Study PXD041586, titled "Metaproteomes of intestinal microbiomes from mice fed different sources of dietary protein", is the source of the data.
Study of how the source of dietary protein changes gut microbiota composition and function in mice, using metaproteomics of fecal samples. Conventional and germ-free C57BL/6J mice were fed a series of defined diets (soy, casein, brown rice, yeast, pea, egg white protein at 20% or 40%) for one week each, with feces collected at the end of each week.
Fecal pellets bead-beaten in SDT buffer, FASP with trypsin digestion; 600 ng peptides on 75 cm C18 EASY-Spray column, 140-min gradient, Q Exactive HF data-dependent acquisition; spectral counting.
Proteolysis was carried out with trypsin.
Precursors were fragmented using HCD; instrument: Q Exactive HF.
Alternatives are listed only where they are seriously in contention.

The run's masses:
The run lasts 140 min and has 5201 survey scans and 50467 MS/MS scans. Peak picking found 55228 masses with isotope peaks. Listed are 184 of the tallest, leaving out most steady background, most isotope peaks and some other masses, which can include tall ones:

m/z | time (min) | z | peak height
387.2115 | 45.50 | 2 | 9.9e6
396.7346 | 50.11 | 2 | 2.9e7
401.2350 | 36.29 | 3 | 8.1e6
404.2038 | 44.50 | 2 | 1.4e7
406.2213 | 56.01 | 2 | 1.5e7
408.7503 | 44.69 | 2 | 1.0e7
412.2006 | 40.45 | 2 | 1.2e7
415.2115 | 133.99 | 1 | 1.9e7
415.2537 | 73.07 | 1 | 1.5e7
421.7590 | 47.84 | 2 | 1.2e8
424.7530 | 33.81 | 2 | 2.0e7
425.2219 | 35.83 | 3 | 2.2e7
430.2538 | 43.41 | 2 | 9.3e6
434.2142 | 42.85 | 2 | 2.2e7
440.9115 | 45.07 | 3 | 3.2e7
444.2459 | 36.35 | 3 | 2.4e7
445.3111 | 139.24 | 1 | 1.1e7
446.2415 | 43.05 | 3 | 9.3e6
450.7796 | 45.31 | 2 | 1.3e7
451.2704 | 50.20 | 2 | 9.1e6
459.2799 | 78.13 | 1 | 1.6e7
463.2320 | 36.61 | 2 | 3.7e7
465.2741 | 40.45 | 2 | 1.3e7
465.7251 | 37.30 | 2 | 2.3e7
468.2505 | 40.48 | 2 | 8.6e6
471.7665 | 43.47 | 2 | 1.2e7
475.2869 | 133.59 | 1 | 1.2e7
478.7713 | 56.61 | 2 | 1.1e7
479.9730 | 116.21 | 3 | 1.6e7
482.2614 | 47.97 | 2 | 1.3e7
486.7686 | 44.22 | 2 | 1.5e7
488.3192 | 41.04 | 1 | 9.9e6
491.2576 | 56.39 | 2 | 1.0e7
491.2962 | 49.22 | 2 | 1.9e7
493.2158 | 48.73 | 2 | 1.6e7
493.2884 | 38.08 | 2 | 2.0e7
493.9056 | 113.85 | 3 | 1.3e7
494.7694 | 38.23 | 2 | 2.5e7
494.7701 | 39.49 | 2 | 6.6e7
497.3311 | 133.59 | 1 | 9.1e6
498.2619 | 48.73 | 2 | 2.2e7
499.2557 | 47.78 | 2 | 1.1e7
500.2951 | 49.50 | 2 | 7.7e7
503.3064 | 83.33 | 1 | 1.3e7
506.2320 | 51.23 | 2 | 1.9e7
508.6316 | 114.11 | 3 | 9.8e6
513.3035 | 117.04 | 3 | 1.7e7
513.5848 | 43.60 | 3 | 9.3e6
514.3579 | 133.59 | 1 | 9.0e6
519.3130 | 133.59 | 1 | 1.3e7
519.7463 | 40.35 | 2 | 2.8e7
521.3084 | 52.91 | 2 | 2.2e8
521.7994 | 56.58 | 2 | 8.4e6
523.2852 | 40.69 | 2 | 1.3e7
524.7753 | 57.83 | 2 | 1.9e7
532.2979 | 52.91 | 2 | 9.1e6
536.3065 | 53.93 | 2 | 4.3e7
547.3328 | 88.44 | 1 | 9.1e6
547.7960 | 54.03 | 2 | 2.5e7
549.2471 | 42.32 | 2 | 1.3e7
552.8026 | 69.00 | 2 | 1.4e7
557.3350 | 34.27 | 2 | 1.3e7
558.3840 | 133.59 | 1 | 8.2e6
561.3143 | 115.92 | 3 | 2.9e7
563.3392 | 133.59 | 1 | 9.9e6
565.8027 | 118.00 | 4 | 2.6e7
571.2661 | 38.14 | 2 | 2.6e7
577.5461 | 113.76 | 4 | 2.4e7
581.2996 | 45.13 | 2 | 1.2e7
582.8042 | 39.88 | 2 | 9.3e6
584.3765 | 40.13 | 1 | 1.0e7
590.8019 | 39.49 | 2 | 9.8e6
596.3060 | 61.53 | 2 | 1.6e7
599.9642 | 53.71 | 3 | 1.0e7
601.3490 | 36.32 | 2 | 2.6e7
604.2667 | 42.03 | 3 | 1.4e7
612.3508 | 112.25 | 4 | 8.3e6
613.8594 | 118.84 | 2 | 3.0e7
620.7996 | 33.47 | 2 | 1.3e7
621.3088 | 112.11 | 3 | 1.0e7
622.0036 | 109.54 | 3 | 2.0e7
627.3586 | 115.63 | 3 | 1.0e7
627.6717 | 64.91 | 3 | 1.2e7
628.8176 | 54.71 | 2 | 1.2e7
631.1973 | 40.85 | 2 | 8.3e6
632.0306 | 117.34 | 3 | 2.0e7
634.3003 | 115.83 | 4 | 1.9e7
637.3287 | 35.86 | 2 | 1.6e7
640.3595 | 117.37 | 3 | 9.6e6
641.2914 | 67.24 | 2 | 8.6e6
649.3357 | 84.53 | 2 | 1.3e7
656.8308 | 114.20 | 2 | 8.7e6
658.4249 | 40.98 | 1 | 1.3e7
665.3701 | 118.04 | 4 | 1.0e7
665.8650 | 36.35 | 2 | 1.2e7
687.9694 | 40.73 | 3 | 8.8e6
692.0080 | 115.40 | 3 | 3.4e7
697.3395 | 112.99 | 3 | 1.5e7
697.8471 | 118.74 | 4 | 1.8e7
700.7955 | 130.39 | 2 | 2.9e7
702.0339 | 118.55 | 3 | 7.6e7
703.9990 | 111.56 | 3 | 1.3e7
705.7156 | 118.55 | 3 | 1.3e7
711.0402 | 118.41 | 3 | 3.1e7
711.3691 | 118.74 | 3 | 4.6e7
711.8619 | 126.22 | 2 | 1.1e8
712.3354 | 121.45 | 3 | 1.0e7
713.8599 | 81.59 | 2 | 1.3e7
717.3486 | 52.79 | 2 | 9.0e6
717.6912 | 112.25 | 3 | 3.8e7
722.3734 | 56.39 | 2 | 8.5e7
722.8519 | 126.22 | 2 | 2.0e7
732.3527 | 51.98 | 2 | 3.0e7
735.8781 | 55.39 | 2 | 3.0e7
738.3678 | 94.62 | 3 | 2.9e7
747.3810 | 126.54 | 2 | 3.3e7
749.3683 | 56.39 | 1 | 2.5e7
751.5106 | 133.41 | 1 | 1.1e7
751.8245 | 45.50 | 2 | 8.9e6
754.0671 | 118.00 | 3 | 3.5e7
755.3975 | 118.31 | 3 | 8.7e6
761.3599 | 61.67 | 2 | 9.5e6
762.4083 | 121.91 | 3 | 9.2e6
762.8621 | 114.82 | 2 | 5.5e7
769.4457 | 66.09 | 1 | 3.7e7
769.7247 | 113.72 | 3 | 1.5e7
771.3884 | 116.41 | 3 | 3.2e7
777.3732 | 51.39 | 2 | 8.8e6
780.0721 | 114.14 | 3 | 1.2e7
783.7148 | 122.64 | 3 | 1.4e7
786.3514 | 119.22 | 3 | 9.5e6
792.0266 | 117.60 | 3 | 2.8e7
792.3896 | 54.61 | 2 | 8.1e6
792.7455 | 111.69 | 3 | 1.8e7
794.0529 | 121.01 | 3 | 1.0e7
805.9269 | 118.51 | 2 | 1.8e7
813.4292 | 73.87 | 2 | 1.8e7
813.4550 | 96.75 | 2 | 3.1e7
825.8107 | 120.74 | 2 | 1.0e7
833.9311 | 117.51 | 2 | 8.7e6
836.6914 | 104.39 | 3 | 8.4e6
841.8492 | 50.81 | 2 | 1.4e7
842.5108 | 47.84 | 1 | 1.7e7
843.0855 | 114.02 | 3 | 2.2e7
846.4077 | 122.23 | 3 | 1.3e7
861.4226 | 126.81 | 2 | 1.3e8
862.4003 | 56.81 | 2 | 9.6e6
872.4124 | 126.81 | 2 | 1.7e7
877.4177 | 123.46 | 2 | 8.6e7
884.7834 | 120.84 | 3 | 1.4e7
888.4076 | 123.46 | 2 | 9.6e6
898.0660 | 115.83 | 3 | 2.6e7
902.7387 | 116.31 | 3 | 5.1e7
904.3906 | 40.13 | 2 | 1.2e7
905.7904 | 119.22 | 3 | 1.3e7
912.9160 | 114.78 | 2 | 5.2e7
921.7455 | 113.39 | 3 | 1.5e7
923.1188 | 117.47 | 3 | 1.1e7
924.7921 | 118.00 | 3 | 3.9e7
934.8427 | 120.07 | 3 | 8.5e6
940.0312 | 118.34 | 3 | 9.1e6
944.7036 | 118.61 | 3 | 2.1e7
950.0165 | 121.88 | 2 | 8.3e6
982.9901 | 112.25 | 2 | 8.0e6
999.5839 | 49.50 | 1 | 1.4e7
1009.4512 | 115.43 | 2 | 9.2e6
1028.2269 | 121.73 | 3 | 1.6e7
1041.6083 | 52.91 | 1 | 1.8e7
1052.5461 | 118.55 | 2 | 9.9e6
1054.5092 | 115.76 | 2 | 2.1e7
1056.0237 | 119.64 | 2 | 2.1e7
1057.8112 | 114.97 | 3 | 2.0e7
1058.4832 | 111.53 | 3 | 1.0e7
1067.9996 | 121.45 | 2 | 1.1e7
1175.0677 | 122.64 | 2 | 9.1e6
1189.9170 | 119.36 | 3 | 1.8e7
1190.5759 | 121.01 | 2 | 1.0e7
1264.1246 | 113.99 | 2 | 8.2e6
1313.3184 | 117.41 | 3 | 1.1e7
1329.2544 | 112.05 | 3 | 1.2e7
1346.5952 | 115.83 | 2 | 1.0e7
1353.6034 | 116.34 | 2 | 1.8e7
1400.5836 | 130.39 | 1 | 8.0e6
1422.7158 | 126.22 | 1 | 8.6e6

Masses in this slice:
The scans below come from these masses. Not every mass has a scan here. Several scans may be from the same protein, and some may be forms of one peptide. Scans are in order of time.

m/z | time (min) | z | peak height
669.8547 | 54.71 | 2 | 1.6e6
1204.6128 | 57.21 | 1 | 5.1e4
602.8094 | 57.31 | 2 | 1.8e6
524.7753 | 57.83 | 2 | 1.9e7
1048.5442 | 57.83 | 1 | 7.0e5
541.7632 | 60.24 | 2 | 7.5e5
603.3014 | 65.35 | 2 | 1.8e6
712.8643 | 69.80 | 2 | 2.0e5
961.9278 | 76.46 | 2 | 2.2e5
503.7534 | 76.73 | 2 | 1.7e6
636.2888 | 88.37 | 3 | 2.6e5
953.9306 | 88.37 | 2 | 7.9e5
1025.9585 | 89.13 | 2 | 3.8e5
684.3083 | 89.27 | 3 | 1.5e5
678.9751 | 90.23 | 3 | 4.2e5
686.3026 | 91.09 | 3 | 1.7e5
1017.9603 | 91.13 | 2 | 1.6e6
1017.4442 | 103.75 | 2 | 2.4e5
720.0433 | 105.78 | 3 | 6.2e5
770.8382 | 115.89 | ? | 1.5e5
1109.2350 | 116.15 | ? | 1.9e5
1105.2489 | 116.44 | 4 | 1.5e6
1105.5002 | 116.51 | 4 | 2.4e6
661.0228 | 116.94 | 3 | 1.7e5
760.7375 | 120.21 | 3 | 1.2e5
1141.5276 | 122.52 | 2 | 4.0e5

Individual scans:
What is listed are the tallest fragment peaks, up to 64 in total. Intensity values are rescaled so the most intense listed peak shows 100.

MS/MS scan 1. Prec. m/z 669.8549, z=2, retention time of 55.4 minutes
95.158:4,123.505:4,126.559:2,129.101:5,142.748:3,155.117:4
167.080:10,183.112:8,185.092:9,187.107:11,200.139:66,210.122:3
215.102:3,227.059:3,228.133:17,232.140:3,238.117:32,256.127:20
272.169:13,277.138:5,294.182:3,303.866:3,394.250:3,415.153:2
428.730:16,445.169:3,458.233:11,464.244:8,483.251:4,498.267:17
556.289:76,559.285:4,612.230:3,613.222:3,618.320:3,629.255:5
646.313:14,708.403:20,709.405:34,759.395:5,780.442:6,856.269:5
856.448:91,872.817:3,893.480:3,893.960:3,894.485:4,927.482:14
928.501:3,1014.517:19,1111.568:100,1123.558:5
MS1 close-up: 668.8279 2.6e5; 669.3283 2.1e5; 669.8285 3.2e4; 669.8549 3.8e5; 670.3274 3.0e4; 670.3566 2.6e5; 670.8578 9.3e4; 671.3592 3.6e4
First choice: NIPSAPLSTPEGR, probability 0.99
From: Sucrase-isomaltase, intestinal (Mgam, A0A571BF69, Mus musculus)
Assignments:
232.140	y2
458.233	y4
559.285	y5
646.313	y6
759.395	y7
856.448	y8
428.730	y8(2+)
927.482	y9
464.244	y9(2+)
1014.517	y10
1111.568	y11
556.289	y11(2+)
228.133	b2
483.251	b5
210.122	b2-H2O
200.139	a2
167.080	int. PS-H2O
185.092	int. PS
238.117	int. PSA-H2O
256.127	int. PSA

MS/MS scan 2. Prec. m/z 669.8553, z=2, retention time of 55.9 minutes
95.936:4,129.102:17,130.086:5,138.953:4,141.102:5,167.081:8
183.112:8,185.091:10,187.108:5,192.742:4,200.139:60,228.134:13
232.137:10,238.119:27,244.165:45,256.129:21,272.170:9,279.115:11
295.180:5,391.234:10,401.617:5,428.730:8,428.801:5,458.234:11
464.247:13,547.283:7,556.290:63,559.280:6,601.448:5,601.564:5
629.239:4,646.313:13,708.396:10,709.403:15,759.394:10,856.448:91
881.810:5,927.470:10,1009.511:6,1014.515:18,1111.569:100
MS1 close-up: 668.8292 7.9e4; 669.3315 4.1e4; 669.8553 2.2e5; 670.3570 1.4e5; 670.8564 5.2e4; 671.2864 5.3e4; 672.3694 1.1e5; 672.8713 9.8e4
Same precursor as scan 1 and at about the same time. Recurring here: that scan's y6, y7, y8, y8(2+), y9(2+), y10, y11 and y11(2+).
First choice: NIPSAPLSTPEGR, probability 0.99
From: Sucrase-isomaltase, intestinal (Mgam, A0A571BF69, Mus musculus)
Assignments:
232.137	y2
458.234	y4
559.280	y5
646.313	y6
759.394	y7
856.448	y8
428.730	y8(2+)
464.247	y9(2+)
1014.515	y10
1111.569	y11
556.290	y11(2+)
228.134	b2
547.283	y11-H2O(2+)
200.139	a2
167.081	int. PS-H2O
185.091	int. PS
238.119	int. PSA-H2O
256.129	int. PSA

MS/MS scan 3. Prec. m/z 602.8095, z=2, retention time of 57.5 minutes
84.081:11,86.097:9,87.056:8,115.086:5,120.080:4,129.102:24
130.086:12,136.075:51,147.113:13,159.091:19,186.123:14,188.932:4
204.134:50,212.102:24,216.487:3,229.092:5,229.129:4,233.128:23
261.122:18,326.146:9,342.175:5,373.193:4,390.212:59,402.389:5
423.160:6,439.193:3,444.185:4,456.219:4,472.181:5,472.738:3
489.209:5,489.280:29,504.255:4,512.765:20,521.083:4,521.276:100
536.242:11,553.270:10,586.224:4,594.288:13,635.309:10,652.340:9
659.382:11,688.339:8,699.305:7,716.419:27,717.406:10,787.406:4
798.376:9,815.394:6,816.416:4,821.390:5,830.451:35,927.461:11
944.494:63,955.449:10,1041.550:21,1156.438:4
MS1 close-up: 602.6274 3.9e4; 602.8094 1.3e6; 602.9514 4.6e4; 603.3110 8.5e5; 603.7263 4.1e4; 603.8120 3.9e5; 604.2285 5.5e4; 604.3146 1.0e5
First choice: YPNNGGIVWGK, probability 0.99
From: Sucrase-isomaltase, intestinal (Mgam, A0A571BF69, Mus musculus)
Assignments:
147.113	y1
204.134	y2
390.212	y3
489.280	y4
659.382	y6
830.451	y8
944.494	y9
1041.550	y10
521.276	y10(2+)
261.122	b2
489.209	b4
129.102	y1-H2O
130.086	y1-NH3
186.123	y2-H2O
927.461	y9-NH3
512.765	y10-NH3(2+)
472.181	b4-NH3
586.224	b6-NH3
699.305	b7-NH3
798.376	b8-NH3
233.128	a2
594.288	precursor-NH3(2+)
212.102	int. PN
229.092	int. NN
326.146	int. PNN
342.175	int. NGGI
553.270	int. PNNGGI
84.081	imm. K-NH3
86.097	imm. L/I
87.056	imm. N
136.075	imm. Y
159.091	imm. W

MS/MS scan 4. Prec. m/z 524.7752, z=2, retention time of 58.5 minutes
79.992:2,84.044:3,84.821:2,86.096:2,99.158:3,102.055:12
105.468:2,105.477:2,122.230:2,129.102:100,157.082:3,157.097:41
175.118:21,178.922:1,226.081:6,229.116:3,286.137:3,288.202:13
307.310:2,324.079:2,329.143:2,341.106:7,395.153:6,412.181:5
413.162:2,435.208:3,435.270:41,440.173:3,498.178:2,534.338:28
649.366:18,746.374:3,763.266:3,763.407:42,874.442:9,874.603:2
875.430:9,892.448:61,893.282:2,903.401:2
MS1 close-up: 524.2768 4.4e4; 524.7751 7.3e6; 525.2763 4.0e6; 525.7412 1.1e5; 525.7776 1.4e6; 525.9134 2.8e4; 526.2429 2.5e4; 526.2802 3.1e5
First choice: GVENDVFIR, probability 0.99
From: Sucrase-isomaltase, intestinal (Mgam, A0A571BF69, Mus musculus)
Assignments:
175.118	y1
288.202	y2
435.270	y3
534.338	y4
649.366	y5
763.407	y6
892.448	y7
157.097	b2
286.137	b3
746.374	y6-NH3
875.430	y7-NH3
498.178	b5-NH3
129.102	a2
229.116	int. VE
329.143	int. NDV
84.044	imm. E-H2O
86.096	imm. L/I
102.055	imm. E

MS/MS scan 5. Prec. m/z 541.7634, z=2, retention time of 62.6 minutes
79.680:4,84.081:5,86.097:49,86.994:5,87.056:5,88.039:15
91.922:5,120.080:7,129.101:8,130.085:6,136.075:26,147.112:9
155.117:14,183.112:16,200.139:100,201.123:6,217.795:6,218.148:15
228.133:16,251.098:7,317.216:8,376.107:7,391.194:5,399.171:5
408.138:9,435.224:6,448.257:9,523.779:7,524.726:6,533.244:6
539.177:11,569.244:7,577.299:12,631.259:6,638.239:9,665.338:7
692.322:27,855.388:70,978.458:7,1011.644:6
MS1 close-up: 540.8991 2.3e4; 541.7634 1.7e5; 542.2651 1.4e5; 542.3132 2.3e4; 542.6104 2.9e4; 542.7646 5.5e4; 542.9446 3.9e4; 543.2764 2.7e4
First choice: NLYDEMVAK, probability 0.99
From: Sucrase-isomaltase, intestinal (Mgam, A0A571BF69, Mus musculus)
Assignments:
147.112	y1
218.148	y2
317.216	y3
448.257	y4
577.299	y5
692.322	y6
855.388	y7
228.133	b2
391.194	b3
129.101	y1-H2O
130.085	y1-NH3
201.123	y2-NH3
87.056	a1
200.139	a2
533.244	precursor-NH3(2+)
408.138	int. YDE
539.177	int. YDEM
84.081	imm. K-NH3
86.097	imm. L/I
88.039	imm. D
136.075	imm. Y

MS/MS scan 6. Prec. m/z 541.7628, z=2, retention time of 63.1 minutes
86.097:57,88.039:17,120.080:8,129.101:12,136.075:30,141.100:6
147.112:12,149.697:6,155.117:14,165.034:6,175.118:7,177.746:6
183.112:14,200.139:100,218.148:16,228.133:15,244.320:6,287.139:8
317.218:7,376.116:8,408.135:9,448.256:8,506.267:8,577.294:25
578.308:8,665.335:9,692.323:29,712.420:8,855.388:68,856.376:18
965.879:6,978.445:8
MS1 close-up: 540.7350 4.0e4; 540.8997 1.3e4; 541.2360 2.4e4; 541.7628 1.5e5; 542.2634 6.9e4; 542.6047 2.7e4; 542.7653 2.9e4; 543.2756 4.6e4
The same precursor as scan 5 and at about the same time. Shared peaks include that scan's b2, y1, y2, y3, y4, y5, y6 and y7.
First choice: NLYDEMVAK, probability 0.99
From: Sucrase-isomaltase, intestinal (Mgam, A0A571BF69, Mus musculus)
Assignments:
147.112	y1
218.148	y2
317.218	y3
448.256	y4
577.294	y5
692.323	y6
855.388	y7
228.133	b2
129.101	y1-H2O
200.139	a2
376.116	int. DEM
408.135	int. YDE
86.097	imm. L/I
88.039	imm. D
136.075	imm. Y

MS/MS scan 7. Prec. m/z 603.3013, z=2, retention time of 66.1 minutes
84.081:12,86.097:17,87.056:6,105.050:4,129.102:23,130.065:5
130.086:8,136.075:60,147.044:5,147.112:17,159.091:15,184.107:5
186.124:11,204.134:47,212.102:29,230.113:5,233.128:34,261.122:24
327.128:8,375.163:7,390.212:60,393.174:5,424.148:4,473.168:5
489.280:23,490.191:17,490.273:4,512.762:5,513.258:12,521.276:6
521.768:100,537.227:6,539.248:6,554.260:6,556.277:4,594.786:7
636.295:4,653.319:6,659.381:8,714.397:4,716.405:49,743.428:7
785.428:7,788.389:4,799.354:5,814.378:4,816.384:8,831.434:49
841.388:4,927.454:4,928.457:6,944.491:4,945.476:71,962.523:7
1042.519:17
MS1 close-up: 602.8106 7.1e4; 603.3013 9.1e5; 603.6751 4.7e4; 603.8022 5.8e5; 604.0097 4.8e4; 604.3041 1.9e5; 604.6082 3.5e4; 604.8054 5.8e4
Relative to scan 3, this peptide measures about 0.98 Da heavier. The peaks in common include scan 3's b2, y1, y2, y3, y4 and y6. Shifted by that mass, divided by the ion's charge: that scan's b4 to 490.191, y8 to 831.434, y9 to 945.476, y10 to 1042.519, y10(2+) to 521.768.
First choice: YPNN[+0.9840]GGIVWGK, probability 0.99
From: Sucrase-isomaltase, intestinal (Mgam, A0A571BF69, Mus musculus)
Assignments:
147.112	y1
204.134	y2
390.212	y3
489.280	y4
659.381	y6
716.405	y7
831.434	y8
945.476	y9
1042.519	y10
521.768	y10(2+)
261.122	b2
375.163	b3
490.191	b4
816.384	b8
129.102	y1-H2O
130.086	y1-NH3
186.124	y2-H2O
928.457	y9-NH3
513.258	y10-NH3(2+)
473.168	b4-NH3
799.354	b8-NH3
233.128	a2
788.389	a8
594.786	precursor-NH3(2+)
184.107	int. PN-CO
212.102	int. PN
327.128	int. PNN[+0.9840]
84.081	imm. K-NH3
86.097	imm. L/I
87.056	imm. N
136.075	imm. Y
159.091	imm. W

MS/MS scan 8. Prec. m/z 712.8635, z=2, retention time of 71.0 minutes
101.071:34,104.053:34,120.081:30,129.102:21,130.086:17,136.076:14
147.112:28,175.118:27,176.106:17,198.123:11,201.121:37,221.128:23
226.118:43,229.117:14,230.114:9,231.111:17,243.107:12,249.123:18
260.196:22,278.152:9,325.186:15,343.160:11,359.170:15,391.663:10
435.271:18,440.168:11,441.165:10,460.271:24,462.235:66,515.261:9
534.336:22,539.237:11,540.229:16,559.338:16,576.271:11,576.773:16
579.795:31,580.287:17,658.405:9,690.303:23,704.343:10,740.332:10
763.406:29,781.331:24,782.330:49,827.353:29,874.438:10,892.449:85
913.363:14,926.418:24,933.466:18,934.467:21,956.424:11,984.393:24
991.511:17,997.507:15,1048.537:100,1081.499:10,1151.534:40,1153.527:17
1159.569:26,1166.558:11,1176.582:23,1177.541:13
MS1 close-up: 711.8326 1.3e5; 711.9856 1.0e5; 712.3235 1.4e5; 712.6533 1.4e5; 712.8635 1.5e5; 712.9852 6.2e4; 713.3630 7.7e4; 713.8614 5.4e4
Against scan 4, this peptide measures about 376.18 Da heavier. Recurring here: scan 4's y1, y3, y4, y6 and y7.
First choice: FTQGVENDVFIR, probability 0.99
From: Sucrase-isomaltase, intestinal (Mgam, A0A571BF69, Mus musculus)
Assignments:
175.118	y1
435.271	y3
534.336	y4
763.406	y6
892.449	y7
991.511	y8
1048.537	y9
1176.582	y10
249.123	b2
874.438	y7-H2O
1159.569	y10-NH3
579.795	y10-H2O(2+)
580.287	y10-NH3(2+)
231.111	b2-H2O
359.170	b3-H2O
515.261	b5-H2O
221.128	a2
704.343	precursor-NH3(2+)
343.160	int. VEN
101.071	imm. Q
120.081	imm. F

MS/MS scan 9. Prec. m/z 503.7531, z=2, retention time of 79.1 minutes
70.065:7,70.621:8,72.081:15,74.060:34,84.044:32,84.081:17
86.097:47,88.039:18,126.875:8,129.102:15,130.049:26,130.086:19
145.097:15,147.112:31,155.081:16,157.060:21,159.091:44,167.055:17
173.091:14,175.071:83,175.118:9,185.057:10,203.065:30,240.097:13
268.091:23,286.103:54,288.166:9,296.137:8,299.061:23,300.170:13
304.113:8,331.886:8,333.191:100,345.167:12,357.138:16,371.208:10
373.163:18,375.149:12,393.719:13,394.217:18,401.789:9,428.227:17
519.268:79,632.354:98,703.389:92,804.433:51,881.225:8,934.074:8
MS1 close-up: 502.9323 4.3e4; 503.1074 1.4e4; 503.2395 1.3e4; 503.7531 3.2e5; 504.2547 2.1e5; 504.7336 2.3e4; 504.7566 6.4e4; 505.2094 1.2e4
First choice: DSTALWWK, probability 0.95
From: Sucrase-isomaltase, intestinal (Mgam, A0A571BF69, Mus musculus)
Assignments:
147.112	y1
333.191	y2
519.268	y3
632.354	y4
703.389	y5
804.433	y6
203.065	b2
304.113	b3
375.149	b4
129.102	y1-H2O
130.086	y1-NH3
393.719	y6-H2O(2+)
185.057	b2-H2O
286.103	b3-H2O
357.138	b4-H2O
88.039	a1
175.071	a2
145.097	int. TA-CO
155.081	int. TA-H2O
173.091	int. TA
300.170	int. LW
345.167	int. WW-CO
371.208	int. ALW
373.163	int. WW
74.060	imm. T
84.081	imm. K-NH3
86.097	imm. L/I
159.091	imm. W

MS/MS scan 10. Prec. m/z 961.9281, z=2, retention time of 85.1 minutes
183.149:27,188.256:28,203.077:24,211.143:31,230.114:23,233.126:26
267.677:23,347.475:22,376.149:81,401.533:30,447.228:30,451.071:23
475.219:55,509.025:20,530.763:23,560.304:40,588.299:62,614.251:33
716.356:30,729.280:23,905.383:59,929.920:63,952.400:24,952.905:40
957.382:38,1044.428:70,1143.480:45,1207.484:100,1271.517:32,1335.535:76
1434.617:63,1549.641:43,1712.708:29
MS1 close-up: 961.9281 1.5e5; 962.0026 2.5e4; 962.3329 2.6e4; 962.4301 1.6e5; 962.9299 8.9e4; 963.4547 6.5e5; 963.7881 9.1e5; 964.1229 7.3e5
First choice: IPYDVQYSDIDYM[+15.9949]ER, probability 0.99
From: Sucrase-isomaltase, intestinal (Mgam, A0A571BF69, Mus musculus)
Assignments:
614.251	y4
729.280	y5
957.382	y7
1044.428	y8
1207.484	y9
1335.535	y10
1434.617	y11
1549.641	y12
1712.708	y13
905.383	y14(2+)
211.143	b2
588.299	b5
716.356	b6
1143.480	y9-CH4SO
183.149	a2
560.304	a5
929.920	precursor-CH4SO(2+)
952.905	precursor-H2O(2+)
376.149	int. PYD
475.219	int. PYDV

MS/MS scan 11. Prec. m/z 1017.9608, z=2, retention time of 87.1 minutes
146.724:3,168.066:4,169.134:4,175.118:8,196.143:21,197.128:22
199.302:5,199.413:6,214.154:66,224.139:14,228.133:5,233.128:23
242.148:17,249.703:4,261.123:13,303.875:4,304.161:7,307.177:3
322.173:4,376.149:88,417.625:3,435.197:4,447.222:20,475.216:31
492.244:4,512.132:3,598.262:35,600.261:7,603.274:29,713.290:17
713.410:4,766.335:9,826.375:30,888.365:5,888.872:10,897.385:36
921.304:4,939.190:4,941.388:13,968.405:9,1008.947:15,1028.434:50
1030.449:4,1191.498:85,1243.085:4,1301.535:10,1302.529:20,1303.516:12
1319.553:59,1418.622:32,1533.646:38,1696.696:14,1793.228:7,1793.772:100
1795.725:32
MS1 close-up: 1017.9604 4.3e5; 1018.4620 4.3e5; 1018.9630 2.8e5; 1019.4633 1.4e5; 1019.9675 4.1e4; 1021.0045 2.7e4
First choice: QIPYDVQYSDIDYMER, probability 0.99
From: Sucrase-isomaltase, intestinal (Mgam, A0A571BF69, Mus musculus)
Assignments:
175.118	y1
304.161	y2
435.197	y3
598.262	y4
713.290	y5
826.375	y6
1028.434	y8
1191.498	y9
1319.553	y10
1418.622	y11
1533.646	y12
1696.696	y13
1793.772	y14
897.385	y14(2+)
242.148	b2
1301.535	y10-H2O
1302.529	y10-NH3
888.872	y14-NH3(2+)
224.139	b2-H2O
322.173	b3-NH3
600.261	b5-NH3
214.154	a2
1008.947	precursor-H2O(2+)
228.133	int. VQ
233.128	int. PY-CO
261.123	int. PY
376.149	int. PYD
475.216	int. PYDV
603.274	int. PYDVQ
766.335	int. PYDVQY

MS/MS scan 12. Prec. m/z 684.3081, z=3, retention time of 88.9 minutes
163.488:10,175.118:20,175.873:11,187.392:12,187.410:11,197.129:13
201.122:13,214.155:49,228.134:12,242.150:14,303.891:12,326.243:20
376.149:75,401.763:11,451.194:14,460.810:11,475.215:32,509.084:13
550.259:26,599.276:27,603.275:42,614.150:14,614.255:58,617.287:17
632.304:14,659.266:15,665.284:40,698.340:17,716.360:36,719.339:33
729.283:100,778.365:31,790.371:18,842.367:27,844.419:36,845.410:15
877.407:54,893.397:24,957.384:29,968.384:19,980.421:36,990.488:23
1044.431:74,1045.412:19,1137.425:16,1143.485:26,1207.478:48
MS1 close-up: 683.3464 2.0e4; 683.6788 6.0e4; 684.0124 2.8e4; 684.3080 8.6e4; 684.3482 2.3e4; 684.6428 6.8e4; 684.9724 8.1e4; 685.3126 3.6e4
Compared with scan 11, the neutral mass is about 16.00 Da heavier. The peaks in common include scan 11's b2 and y1. Shifted by that mass: that scan's y3 to 451.194, y4 to 614.255, y5 to 729.283, y6 to 842.367, y8 to 1044.431.
First choice: QIPYDVQYSDIDYM[+15.9949]ER, probability 0.99
From: Sucrase-isomaltase, intestinal (Mgam, A0A571BF69, Mus musculus)
Assignments:
175.118	y1
451.194	y3
614.255	y4
729.283	y5
842.367	y6
957.384	y7
1044.431	y8
1207.478	y9
242.150	b2
617.287	b5
716.360	b6
844.419	b7
550.259	y4-CH4SO
665.284	y5-CH4SO
778.365	y6-CH4SO
893.397	y7-CH4SO
980.421	y8-CH4SO
1143.485	y9-CH4SO
659.266	y10-H2O(2+)
599.276	b5-H2O
698.340	b6-H2O
214.155	a2
228.134	int. VQ
376.149	int. PYD
475.215	int. PYDV
603.275	int. PYDVQ

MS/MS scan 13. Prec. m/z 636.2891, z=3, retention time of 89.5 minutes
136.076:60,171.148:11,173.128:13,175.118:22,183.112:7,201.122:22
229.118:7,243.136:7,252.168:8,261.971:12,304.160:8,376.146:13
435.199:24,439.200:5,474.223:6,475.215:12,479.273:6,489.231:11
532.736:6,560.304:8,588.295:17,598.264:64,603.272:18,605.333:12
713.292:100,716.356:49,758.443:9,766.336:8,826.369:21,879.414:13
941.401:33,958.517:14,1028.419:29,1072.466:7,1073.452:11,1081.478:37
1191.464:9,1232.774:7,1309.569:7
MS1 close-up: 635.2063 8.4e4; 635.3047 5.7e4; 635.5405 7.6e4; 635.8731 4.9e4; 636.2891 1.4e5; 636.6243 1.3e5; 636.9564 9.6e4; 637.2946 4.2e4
Relative to scan 10, the neutral mass is about 16.00 Da lighter. Shared peaks include that scan's b5 and b6. Moved by the same mass: that scan's y4 to 598.264, y5 to 713.292, y7 to 941.401, y8 to 1028.419.
First choice: IPYDVQYSDIDYMER, probability 0.99
From: Sucrase-isomaltase, intestinal (Mgam, A0A571BF69, Mus musculus)
Assignments:
175.118	y1
304.160	y2
435.199	y3
598.264	y4
713.292	y5
826.369	y6
941.401	y7
1028.419	y8
489.231	b4
588.295	b5
716.356	b6
879.414	b7
1081.478	b9
1309.569	b11
560.304	a5
201.122	int. DI-CO
229.118	int. DI
376.146	int. PYD
475.215	int. PYDV
603.272	int. PYDVQ
766.336	int. PYDVQY
136.076	imm. Y

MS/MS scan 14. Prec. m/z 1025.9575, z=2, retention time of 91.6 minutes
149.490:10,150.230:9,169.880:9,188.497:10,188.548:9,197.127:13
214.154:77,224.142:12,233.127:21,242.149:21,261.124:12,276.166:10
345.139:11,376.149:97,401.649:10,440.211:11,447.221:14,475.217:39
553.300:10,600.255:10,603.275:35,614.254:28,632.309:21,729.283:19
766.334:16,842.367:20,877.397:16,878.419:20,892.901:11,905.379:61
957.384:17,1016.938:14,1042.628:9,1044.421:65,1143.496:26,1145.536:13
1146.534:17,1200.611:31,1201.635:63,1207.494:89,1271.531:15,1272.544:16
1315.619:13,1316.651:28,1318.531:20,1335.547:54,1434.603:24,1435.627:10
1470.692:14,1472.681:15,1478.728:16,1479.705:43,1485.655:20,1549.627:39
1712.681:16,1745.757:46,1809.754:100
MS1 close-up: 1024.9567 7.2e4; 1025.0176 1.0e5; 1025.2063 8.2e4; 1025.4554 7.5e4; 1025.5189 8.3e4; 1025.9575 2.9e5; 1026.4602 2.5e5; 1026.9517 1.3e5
Same neutral mass as scan 12, in a different charge state, but 3 min later. Recurring here: scan 12's b2, y4, y5, y6, y7, y8 and y9.
First choice: QIPYDVQYSDIDYM[+15.9949]ER, probability 0.99
From: Sucrase-isomaltase, intestinal (Mgam, A0A571BF69, Mus musculus)
Assignments:
614.254	y4
729.283	y5
842.367	y6
957.384	y7
1044.421	y8
1207.494	y9
1335.547	y10
1434.603	y11
1549.627	y12
1712.681	y13
1809.754	y14
905.379	y14(2+)
242.149	b2
1318.531	y10-NH3
1745.757	y14-CH4SO
224.142	b2-H2O
600.255	b5-NH3
214.154	a2
1016.938	precursor-H2O(2+)
233.127	int. PY-CO
261.124	int. PY
376.149	int. PYD
475.217	int. PYDV
603.275	int. PYDVQ
766.334	int. PYDVQY

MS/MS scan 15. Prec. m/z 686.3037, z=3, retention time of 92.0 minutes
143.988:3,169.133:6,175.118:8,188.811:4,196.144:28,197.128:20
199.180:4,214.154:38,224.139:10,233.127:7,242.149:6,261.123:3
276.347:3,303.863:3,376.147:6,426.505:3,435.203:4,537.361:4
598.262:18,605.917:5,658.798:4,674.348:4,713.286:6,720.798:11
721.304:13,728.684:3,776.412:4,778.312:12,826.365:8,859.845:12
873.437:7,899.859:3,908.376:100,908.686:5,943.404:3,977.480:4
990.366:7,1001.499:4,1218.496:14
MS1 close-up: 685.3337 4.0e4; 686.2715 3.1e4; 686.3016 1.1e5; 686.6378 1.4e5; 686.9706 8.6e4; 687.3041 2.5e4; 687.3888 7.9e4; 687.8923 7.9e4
Against scan 11, this peptide measures about 21.98 Da heavier. Recurring here: that scan's b2, y1, y3, y4, y5 and y6. Shifted by that mass, divided by the ion's charge: that scan's y14(2+) to 908.376.
First choice: QIPYDVQYSDIDYMER with a sodium ion in place of a proton (+21.982 Da) (unlocalised), probability 0.90
From: Sucrase-isomaltase, intestinal (Mgam, A0A571BF69, Mus musculus)
Assignments:
175.118	y1
435.203	y3
598.262	y4
713.286	y5
826.365	y6
720.798	y11(2+)
778.312	y12(2+)
859.845	y13(2+)
908.376	y14(2+)
605.917	y14(3+)
242.149	b2
899.859	y14-NH3(2+)
224.139	b2-H2O
214.154	a2
233.127	int. PY-CO
261.123	int. PY
376.147	int. PYD
721.304	y11(2+)+i

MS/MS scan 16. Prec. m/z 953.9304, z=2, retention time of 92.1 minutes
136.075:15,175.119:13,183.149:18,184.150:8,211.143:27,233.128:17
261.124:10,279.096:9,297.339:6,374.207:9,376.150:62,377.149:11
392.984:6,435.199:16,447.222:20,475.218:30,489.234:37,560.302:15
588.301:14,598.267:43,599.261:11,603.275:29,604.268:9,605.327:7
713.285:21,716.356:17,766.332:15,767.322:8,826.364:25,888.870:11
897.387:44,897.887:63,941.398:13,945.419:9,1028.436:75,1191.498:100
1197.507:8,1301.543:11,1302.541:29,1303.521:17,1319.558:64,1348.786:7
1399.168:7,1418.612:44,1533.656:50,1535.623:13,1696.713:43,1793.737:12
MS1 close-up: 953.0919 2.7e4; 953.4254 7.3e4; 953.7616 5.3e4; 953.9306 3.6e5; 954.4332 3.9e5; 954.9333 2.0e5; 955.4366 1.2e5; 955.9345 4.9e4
The same neutral mass as scan 13, in a different charge state, but 3 min later. The peaks in common include that scan's b6, y1, y3, y4, y5, y6, y7 and y8.
First choice: IPYDVQYSDIDYMER, probability 0.99
From: Sucrase-isomaltase, intestinal (Mgam, A0A571BF69, Mus musculus)
Assignments:
175.119	y1
435.199	y3
598.267	y4
713.285	y5
826.364	y6
941.398	y7
1028.436	y8
1191.498	y9
1319.558	y10
1418.612	y11
1533.656	y12
767.322	y12(2+)
1696.713	y13
1793.737	y14
897.387	y14(2+)
211.143	b2
374.207	b3
489.234	b4
588.301	b5
716.356	b6
1301.543	y10-H2O
1302.541	y10-NH3
888.870	y14-NH3(2+)
183.149	a2
945.419	precursor-NH3(2+)
233.128	int. PY-CO
261.124	int. PY
279.096	int. YD
376.150	int. PYD
475.218	int. PYDV
603.275	int. PYDVQ
136.075	imm. Y
897.887	y14(2+)+i

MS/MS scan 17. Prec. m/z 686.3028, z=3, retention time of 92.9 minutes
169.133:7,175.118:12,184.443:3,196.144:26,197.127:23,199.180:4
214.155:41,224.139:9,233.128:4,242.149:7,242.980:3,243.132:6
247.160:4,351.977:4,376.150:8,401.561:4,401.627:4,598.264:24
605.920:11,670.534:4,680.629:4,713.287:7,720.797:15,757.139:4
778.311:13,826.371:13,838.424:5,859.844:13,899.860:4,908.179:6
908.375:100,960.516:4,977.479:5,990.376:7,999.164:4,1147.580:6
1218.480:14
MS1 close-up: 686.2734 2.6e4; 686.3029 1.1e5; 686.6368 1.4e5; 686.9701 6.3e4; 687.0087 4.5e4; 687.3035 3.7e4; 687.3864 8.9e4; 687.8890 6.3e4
Same precursor as scan 15. The peaks in common include scan 15's y4, y5, y6, y11(2+), y12(2+), y13(2+), y14(2+) and y14(3+).
First choice: QIPYDVQYSDIDYMER, carrying a sodium ion in place of a proton (+21.982 Da) at an undetermined site, probability 0.90
From: Sucrase-isomaltase, intestinal (Mgam, A0A571BF69, Mus musculus)
Assignments:
175.118	y1
598.264	y4
713.287	y5
826.371	y6
720.797	y11(2+)
778.311	y12(2+)
859.844	y13(2+)
908.375	y14(2+)
605.920	y14(3+)
242.149	b2
899.860	y14-NH3(2+)
224.139	b2-H2O
214.155	a2
680.629	precursor-NH3(3+)
376.150	int. PYD

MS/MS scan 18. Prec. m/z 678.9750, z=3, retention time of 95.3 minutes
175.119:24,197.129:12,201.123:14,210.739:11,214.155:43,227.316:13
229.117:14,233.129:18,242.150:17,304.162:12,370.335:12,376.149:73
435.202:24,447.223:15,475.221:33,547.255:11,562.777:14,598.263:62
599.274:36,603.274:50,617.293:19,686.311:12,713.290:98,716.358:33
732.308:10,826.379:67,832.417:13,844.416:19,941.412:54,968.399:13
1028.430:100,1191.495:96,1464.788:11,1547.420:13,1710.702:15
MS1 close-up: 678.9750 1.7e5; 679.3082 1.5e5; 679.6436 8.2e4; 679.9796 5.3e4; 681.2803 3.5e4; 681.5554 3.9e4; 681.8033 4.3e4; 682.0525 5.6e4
The same neutral mass as scan 11, at another charge, but 8 min later. Shared peaks include scan 11's y1, y2, y3, y4, y5, y6, y8 and y9.
First choice: QIPYDVQYSDIDYMER, probability 0.99
From: Sucrase-isomaltase, intestinal (Mgam, A0A571BF69, Mus musculus)
Assignments:
175.119	y1
304.162	y2
435.202	y3
598.263	y4
713.290	y5
826.379	y6
941.412	y7
1028.430	y8
1191.495	y9
242.150	b2
617.293	b5
716.358	b6
844.416	b7
599.274	b5-H2O
214.155	a2
201.123	int. DI-CO
229.117	int. DI
376.149	int. PYD
475.221	int. PYDV
603.274	int. PYDVQ

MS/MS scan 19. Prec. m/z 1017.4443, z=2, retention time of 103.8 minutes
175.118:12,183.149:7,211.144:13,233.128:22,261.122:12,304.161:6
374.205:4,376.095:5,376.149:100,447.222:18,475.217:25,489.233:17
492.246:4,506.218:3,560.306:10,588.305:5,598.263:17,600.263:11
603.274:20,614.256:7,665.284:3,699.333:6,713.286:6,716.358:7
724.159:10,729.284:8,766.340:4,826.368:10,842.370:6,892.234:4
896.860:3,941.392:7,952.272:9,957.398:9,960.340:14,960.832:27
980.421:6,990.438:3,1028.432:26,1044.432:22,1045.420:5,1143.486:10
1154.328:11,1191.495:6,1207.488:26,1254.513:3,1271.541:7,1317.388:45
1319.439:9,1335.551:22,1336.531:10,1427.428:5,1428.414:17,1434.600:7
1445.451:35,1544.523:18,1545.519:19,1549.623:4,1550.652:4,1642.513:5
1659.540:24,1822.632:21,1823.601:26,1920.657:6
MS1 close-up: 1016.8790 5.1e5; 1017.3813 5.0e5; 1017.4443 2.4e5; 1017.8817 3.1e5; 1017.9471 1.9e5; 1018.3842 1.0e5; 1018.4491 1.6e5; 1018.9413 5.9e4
Relative to scan 14, the neutral mass is about 17.03 Da lighter. Shared peaks include that scan's y5, y6, y7, y8, y9, y10, y11 and y12.
First choice: [-17.0265]-QIPYDVQYSDIDYM[+15.9949]ER, probability 0.99
From: Sucrase-isomaltase, intestinal (Mgam, A0A571BF69, Mus musculus)
Assignments:
175.118	y1
304.161	y2
614.256	y4
729.284	y5
842.370	y6
957.398	y7
1044.432	y8
1207.488	y9
1335.551	y10
1434.600	y11
1549.623	y12
600.263	b5
699.333	b6
990.438	b8
665.284	y5-CH4SO
980.421	y8-CH4SO
1143.486	y9-CH4SO
1271.541	y10-CH4SO
896.860	y14-NH3(2+)

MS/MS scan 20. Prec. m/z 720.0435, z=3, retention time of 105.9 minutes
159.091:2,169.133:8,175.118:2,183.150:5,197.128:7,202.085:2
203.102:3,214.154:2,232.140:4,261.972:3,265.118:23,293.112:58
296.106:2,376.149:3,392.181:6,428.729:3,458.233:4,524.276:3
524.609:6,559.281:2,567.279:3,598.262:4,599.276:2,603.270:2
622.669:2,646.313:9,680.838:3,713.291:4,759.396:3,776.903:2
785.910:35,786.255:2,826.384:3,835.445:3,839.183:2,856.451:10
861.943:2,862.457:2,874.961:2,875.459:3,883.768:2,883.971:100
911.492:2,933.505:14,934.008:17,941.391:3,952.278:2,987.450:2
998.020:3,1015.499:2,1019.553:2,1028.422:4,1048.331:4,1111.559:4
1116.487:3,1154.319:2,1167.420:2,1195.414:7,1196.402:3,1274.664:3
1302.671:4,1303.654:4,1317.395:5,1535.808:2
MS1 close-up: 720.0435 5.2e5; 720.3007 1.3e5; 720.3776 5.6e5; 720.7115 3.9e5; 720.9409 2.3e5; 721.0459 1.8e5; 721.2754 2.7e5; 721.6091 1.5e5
First choice: not identified

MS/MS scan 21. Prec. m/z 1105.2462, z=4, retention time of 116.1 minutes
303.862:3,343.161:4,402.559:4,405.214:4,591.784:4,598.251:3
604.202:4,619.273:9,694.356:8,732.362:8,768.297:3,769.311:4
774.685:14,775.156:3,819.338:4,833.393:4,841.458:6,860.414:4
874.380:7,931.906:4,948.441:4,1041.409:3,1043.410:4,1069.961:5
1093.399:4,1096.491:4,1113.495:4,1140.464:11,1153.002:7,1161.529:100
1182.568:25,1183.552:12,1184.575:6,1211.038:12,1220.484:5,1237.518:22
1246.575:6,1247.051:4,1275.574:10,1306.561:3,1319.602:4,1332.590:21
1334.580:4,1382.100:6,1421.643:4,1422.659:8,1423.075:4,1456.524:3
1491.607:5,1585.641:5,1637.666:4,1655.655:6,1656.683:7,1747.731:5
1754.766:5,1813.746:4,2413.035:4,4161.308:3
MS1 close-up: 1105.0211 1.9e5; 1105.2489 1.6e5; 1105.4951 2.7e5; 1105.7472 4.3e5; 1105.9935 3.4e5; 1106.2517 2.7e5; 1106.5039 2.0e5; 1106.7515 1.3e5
First choice: FDGLWIDM[+15.9949]NEPSSFVNGAVPSGC[+57.0215]SDATLN[+0.9840]HPPYMPHVEGR, probability 0.40 or FDGLWIDM[+15.9949]NEPSSFVN[+0.9840]GAVPSGC[+57.0215]SDATLNHPPYMPHVEGR, probability 0.40
The doubt is over which residue is modified.
From: Sucrase-isomaltase, intestinal (Mgam, A0A571BF69, Mus musculus), if the peptide is right
Assignments under the best match:
694.356	y6
1182.568	y10
591.784	y10(2+)
860.414	y15(2+)
1069.961	y19(2+)
1113.495	y20(2+)
1247.051	y23(2+)
1275.574	y24(2+)
1332.590	y25(2+)
732.362	b6
1237.518	b10
1334.580	b11
1754.766	b15
1153.002	y21-H2O(2+)
1220.484	b10-NH3
1491.607	b13-NH3
1637.666	b14-H2O
604.202	int. PSGC[+57.0215]SD

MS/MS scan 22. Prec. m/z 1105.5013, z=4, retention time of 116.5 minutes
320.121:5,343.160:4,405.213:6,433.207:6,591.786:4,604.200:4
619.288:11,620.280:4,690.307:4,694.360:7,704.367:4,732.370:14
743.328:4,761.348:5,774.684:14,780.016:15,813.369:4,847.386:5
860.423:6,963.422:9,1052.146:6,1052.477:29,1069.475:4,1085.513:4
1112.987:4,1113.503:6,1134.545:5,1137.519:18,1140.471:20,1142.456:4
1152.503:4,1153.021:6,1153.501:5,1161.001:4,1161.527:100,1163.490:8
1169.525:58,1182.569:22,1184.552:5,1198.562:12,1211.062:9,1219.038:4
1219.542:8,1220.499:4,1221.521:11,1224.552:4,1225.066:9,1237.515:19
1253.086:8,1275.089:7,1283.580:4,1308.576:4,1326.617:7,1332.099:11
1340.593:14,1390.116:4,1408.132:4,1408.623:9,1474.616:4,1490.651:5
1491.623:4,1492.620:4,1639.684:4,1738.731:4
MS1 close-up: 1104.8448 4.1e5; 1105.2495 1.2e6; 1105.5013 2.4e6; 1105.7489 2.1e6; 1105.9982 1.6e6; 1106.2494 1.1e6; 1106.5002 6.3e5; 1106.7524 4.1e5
First choice: FDGLWIDM[+15.9949]NEPSSFVNGAVPSGC[+57.0215]SDATLNHPPYMPHVEGR picked at isotope +2, probability 0.90
From: Sucrase-isomaltase, intestinal (Mgam, A0A571BF69, Mus musculus)
Assignments:
694.360	y6
1085.513	y9
1182.569	y10
591.786	y10(2+)
1069.475	y19(2+)
1112.987	y20(2+)
1161.527	y21(2+)
774.684	y21(3+)
1211.062	y22(2+)
1275.089	y24(2+)
1332.099	y25(2+)
320.121	b3
433.207	b4
619.288	b5
732.370	b6
847.386	b7
1237.515	b10
1152.503	y21-H2O(2+)
1153.021	y21-NH3(2+)
1220.499	b10-NH3
1491.623	b13-NH3
405.213	a4
604.200	int. PSGC[+57.0215]SD
1492.620	b13-NH3+i

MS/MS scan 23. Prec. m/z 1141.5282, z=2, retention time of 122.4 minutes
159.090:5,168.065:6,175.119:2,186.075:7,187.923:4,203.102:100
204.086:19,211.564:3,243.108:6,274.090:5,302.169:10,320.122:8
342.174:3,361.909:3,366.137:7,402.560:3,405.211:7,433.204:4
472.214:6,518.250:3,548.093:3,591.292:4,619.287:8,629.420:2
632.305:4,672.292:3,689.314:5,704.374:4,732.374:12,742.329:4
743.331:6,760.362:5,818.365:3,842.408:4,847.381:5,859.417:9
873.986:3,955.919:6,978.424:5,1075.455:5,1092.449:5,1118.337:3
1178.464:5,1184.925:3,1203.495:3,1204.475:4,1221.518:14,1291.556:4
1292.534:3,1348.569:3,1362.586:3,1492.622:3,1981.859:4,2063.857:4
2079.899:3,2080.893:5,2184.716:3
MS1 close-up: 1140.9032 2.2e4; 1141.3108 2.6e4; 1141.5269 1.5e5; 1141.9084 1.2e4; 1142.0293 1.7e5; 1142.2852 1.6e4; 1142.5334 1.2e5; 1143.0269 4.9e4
First choice: FDGLWIDMNEPSSFVNGAVPS, probability 0.90
From: Sucrase-isomaltase, intestinal (Mgam, A0A571BF69, Mus musculus)
Assignments:
203.102	y2
302.169	y3
320.122	b3
433.204	b4
619.287	b5
732.374	b6
847.381	b7
978.424	b8
1221.518	b10
1492.622	b13
2079.899	b19
859.417	y9-H2O
1075.455	b9-NH3
1203.495	b10-H2O
1204.475	b10-NH3
405.211	a4
591.292	a5
704.374	a6
243.108	int. NGA
342.174	int. VNGA
472.214	int. DGLW
159.090	imm. W
2080.893	b19+i

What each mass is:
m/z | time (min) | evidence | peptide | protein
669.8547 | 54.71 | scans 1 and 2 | NIPSAPLSTPEGR | Mgam
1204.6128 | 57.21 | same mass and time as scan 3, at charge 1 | YPNNGGIVWGK | Mgam
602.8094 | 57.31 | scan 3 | YPNNGGIVWGK | Mgam
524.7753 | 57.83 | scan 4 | GVENDVFIR | Mgam
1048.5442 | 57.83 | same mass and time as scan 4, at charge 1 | GVENDVFIR | Mgam
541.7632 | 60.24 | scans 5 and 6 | NLYDEMVAK | Mgam
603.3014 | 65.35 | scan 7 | YPNN[+0.9840]GGIVWGK | Mgam
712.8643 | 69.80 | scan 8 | FTQGVENDVFIR | Mgam
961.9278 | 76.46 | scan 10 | IPYDVQYSDIDYM[+15.9949]ER | Mgam
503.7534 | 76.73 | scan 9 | DSTALWWK | Mgam
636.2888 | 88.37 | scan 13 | IPYDVQYSDIDYMER | Mgam
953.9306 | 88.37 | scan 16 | IPYDVQYSDIDYMER | Mgam
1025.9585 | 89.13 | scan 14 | QIPYDVQYSDIDYM[+15.9949]ER | Mgam
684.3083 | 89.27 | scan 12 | QIPYDVQYSDIDYM[+15.9949]ER | Mgam
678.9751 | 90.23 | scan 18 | QIPYDVQYSDIDYMER | Mgam
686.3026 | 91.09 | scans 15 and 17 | QIPYDVQYSDIDYMER with a sodium ion in place of a proton (+21.982 Da) (unlocalised) | Mgam
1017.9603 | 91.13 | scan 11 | QIPYDVQYSDIDYMER | Mgam
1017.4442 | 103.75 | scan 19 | [-17.0265]-QIPYDVQYSDIDYM[+15.9949]ER | Mgam
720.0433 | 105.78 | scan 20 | unknown | -
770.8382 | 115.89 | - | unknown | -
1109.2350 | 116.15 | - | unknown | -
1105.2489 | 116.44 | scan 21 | FDGLWIDM[+15.9949]NEPSSFVNGAVPSGC[+57.0215]SDATLN[+0.9840]HPPYMPHVEGR (only a guess) | Mgam, if the peptide is right
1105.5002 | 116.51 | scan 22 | FDGLWIDM[+15.9949]NEPSSFVNGAVPSGC[+57.0215]SDATLNHPPYMPHVEGR picked at isotope +2 | Mgam
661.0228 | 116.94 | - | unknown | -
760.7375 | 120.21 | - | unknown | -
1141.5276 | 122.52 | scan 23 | FDGLWIDMNEPSSFVNGAVPS | Mgam

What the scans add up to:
- Scans 1, 2, 3, 4, 5, 6, 7, 8, 9, 10, 11, 12, 13, 14, 15, 16, 17, 18, 19, 22 and 23: 10 peptides of Sucrase-isomaltase, intestinal (Mgam, A0A571BF69, Mus musculus). These scans cover residues 1043-1055, 1235-1259, 1305-1327, 1362-1369 and 1388-1427 of its 3616 residues. Scan 21 may belong here too.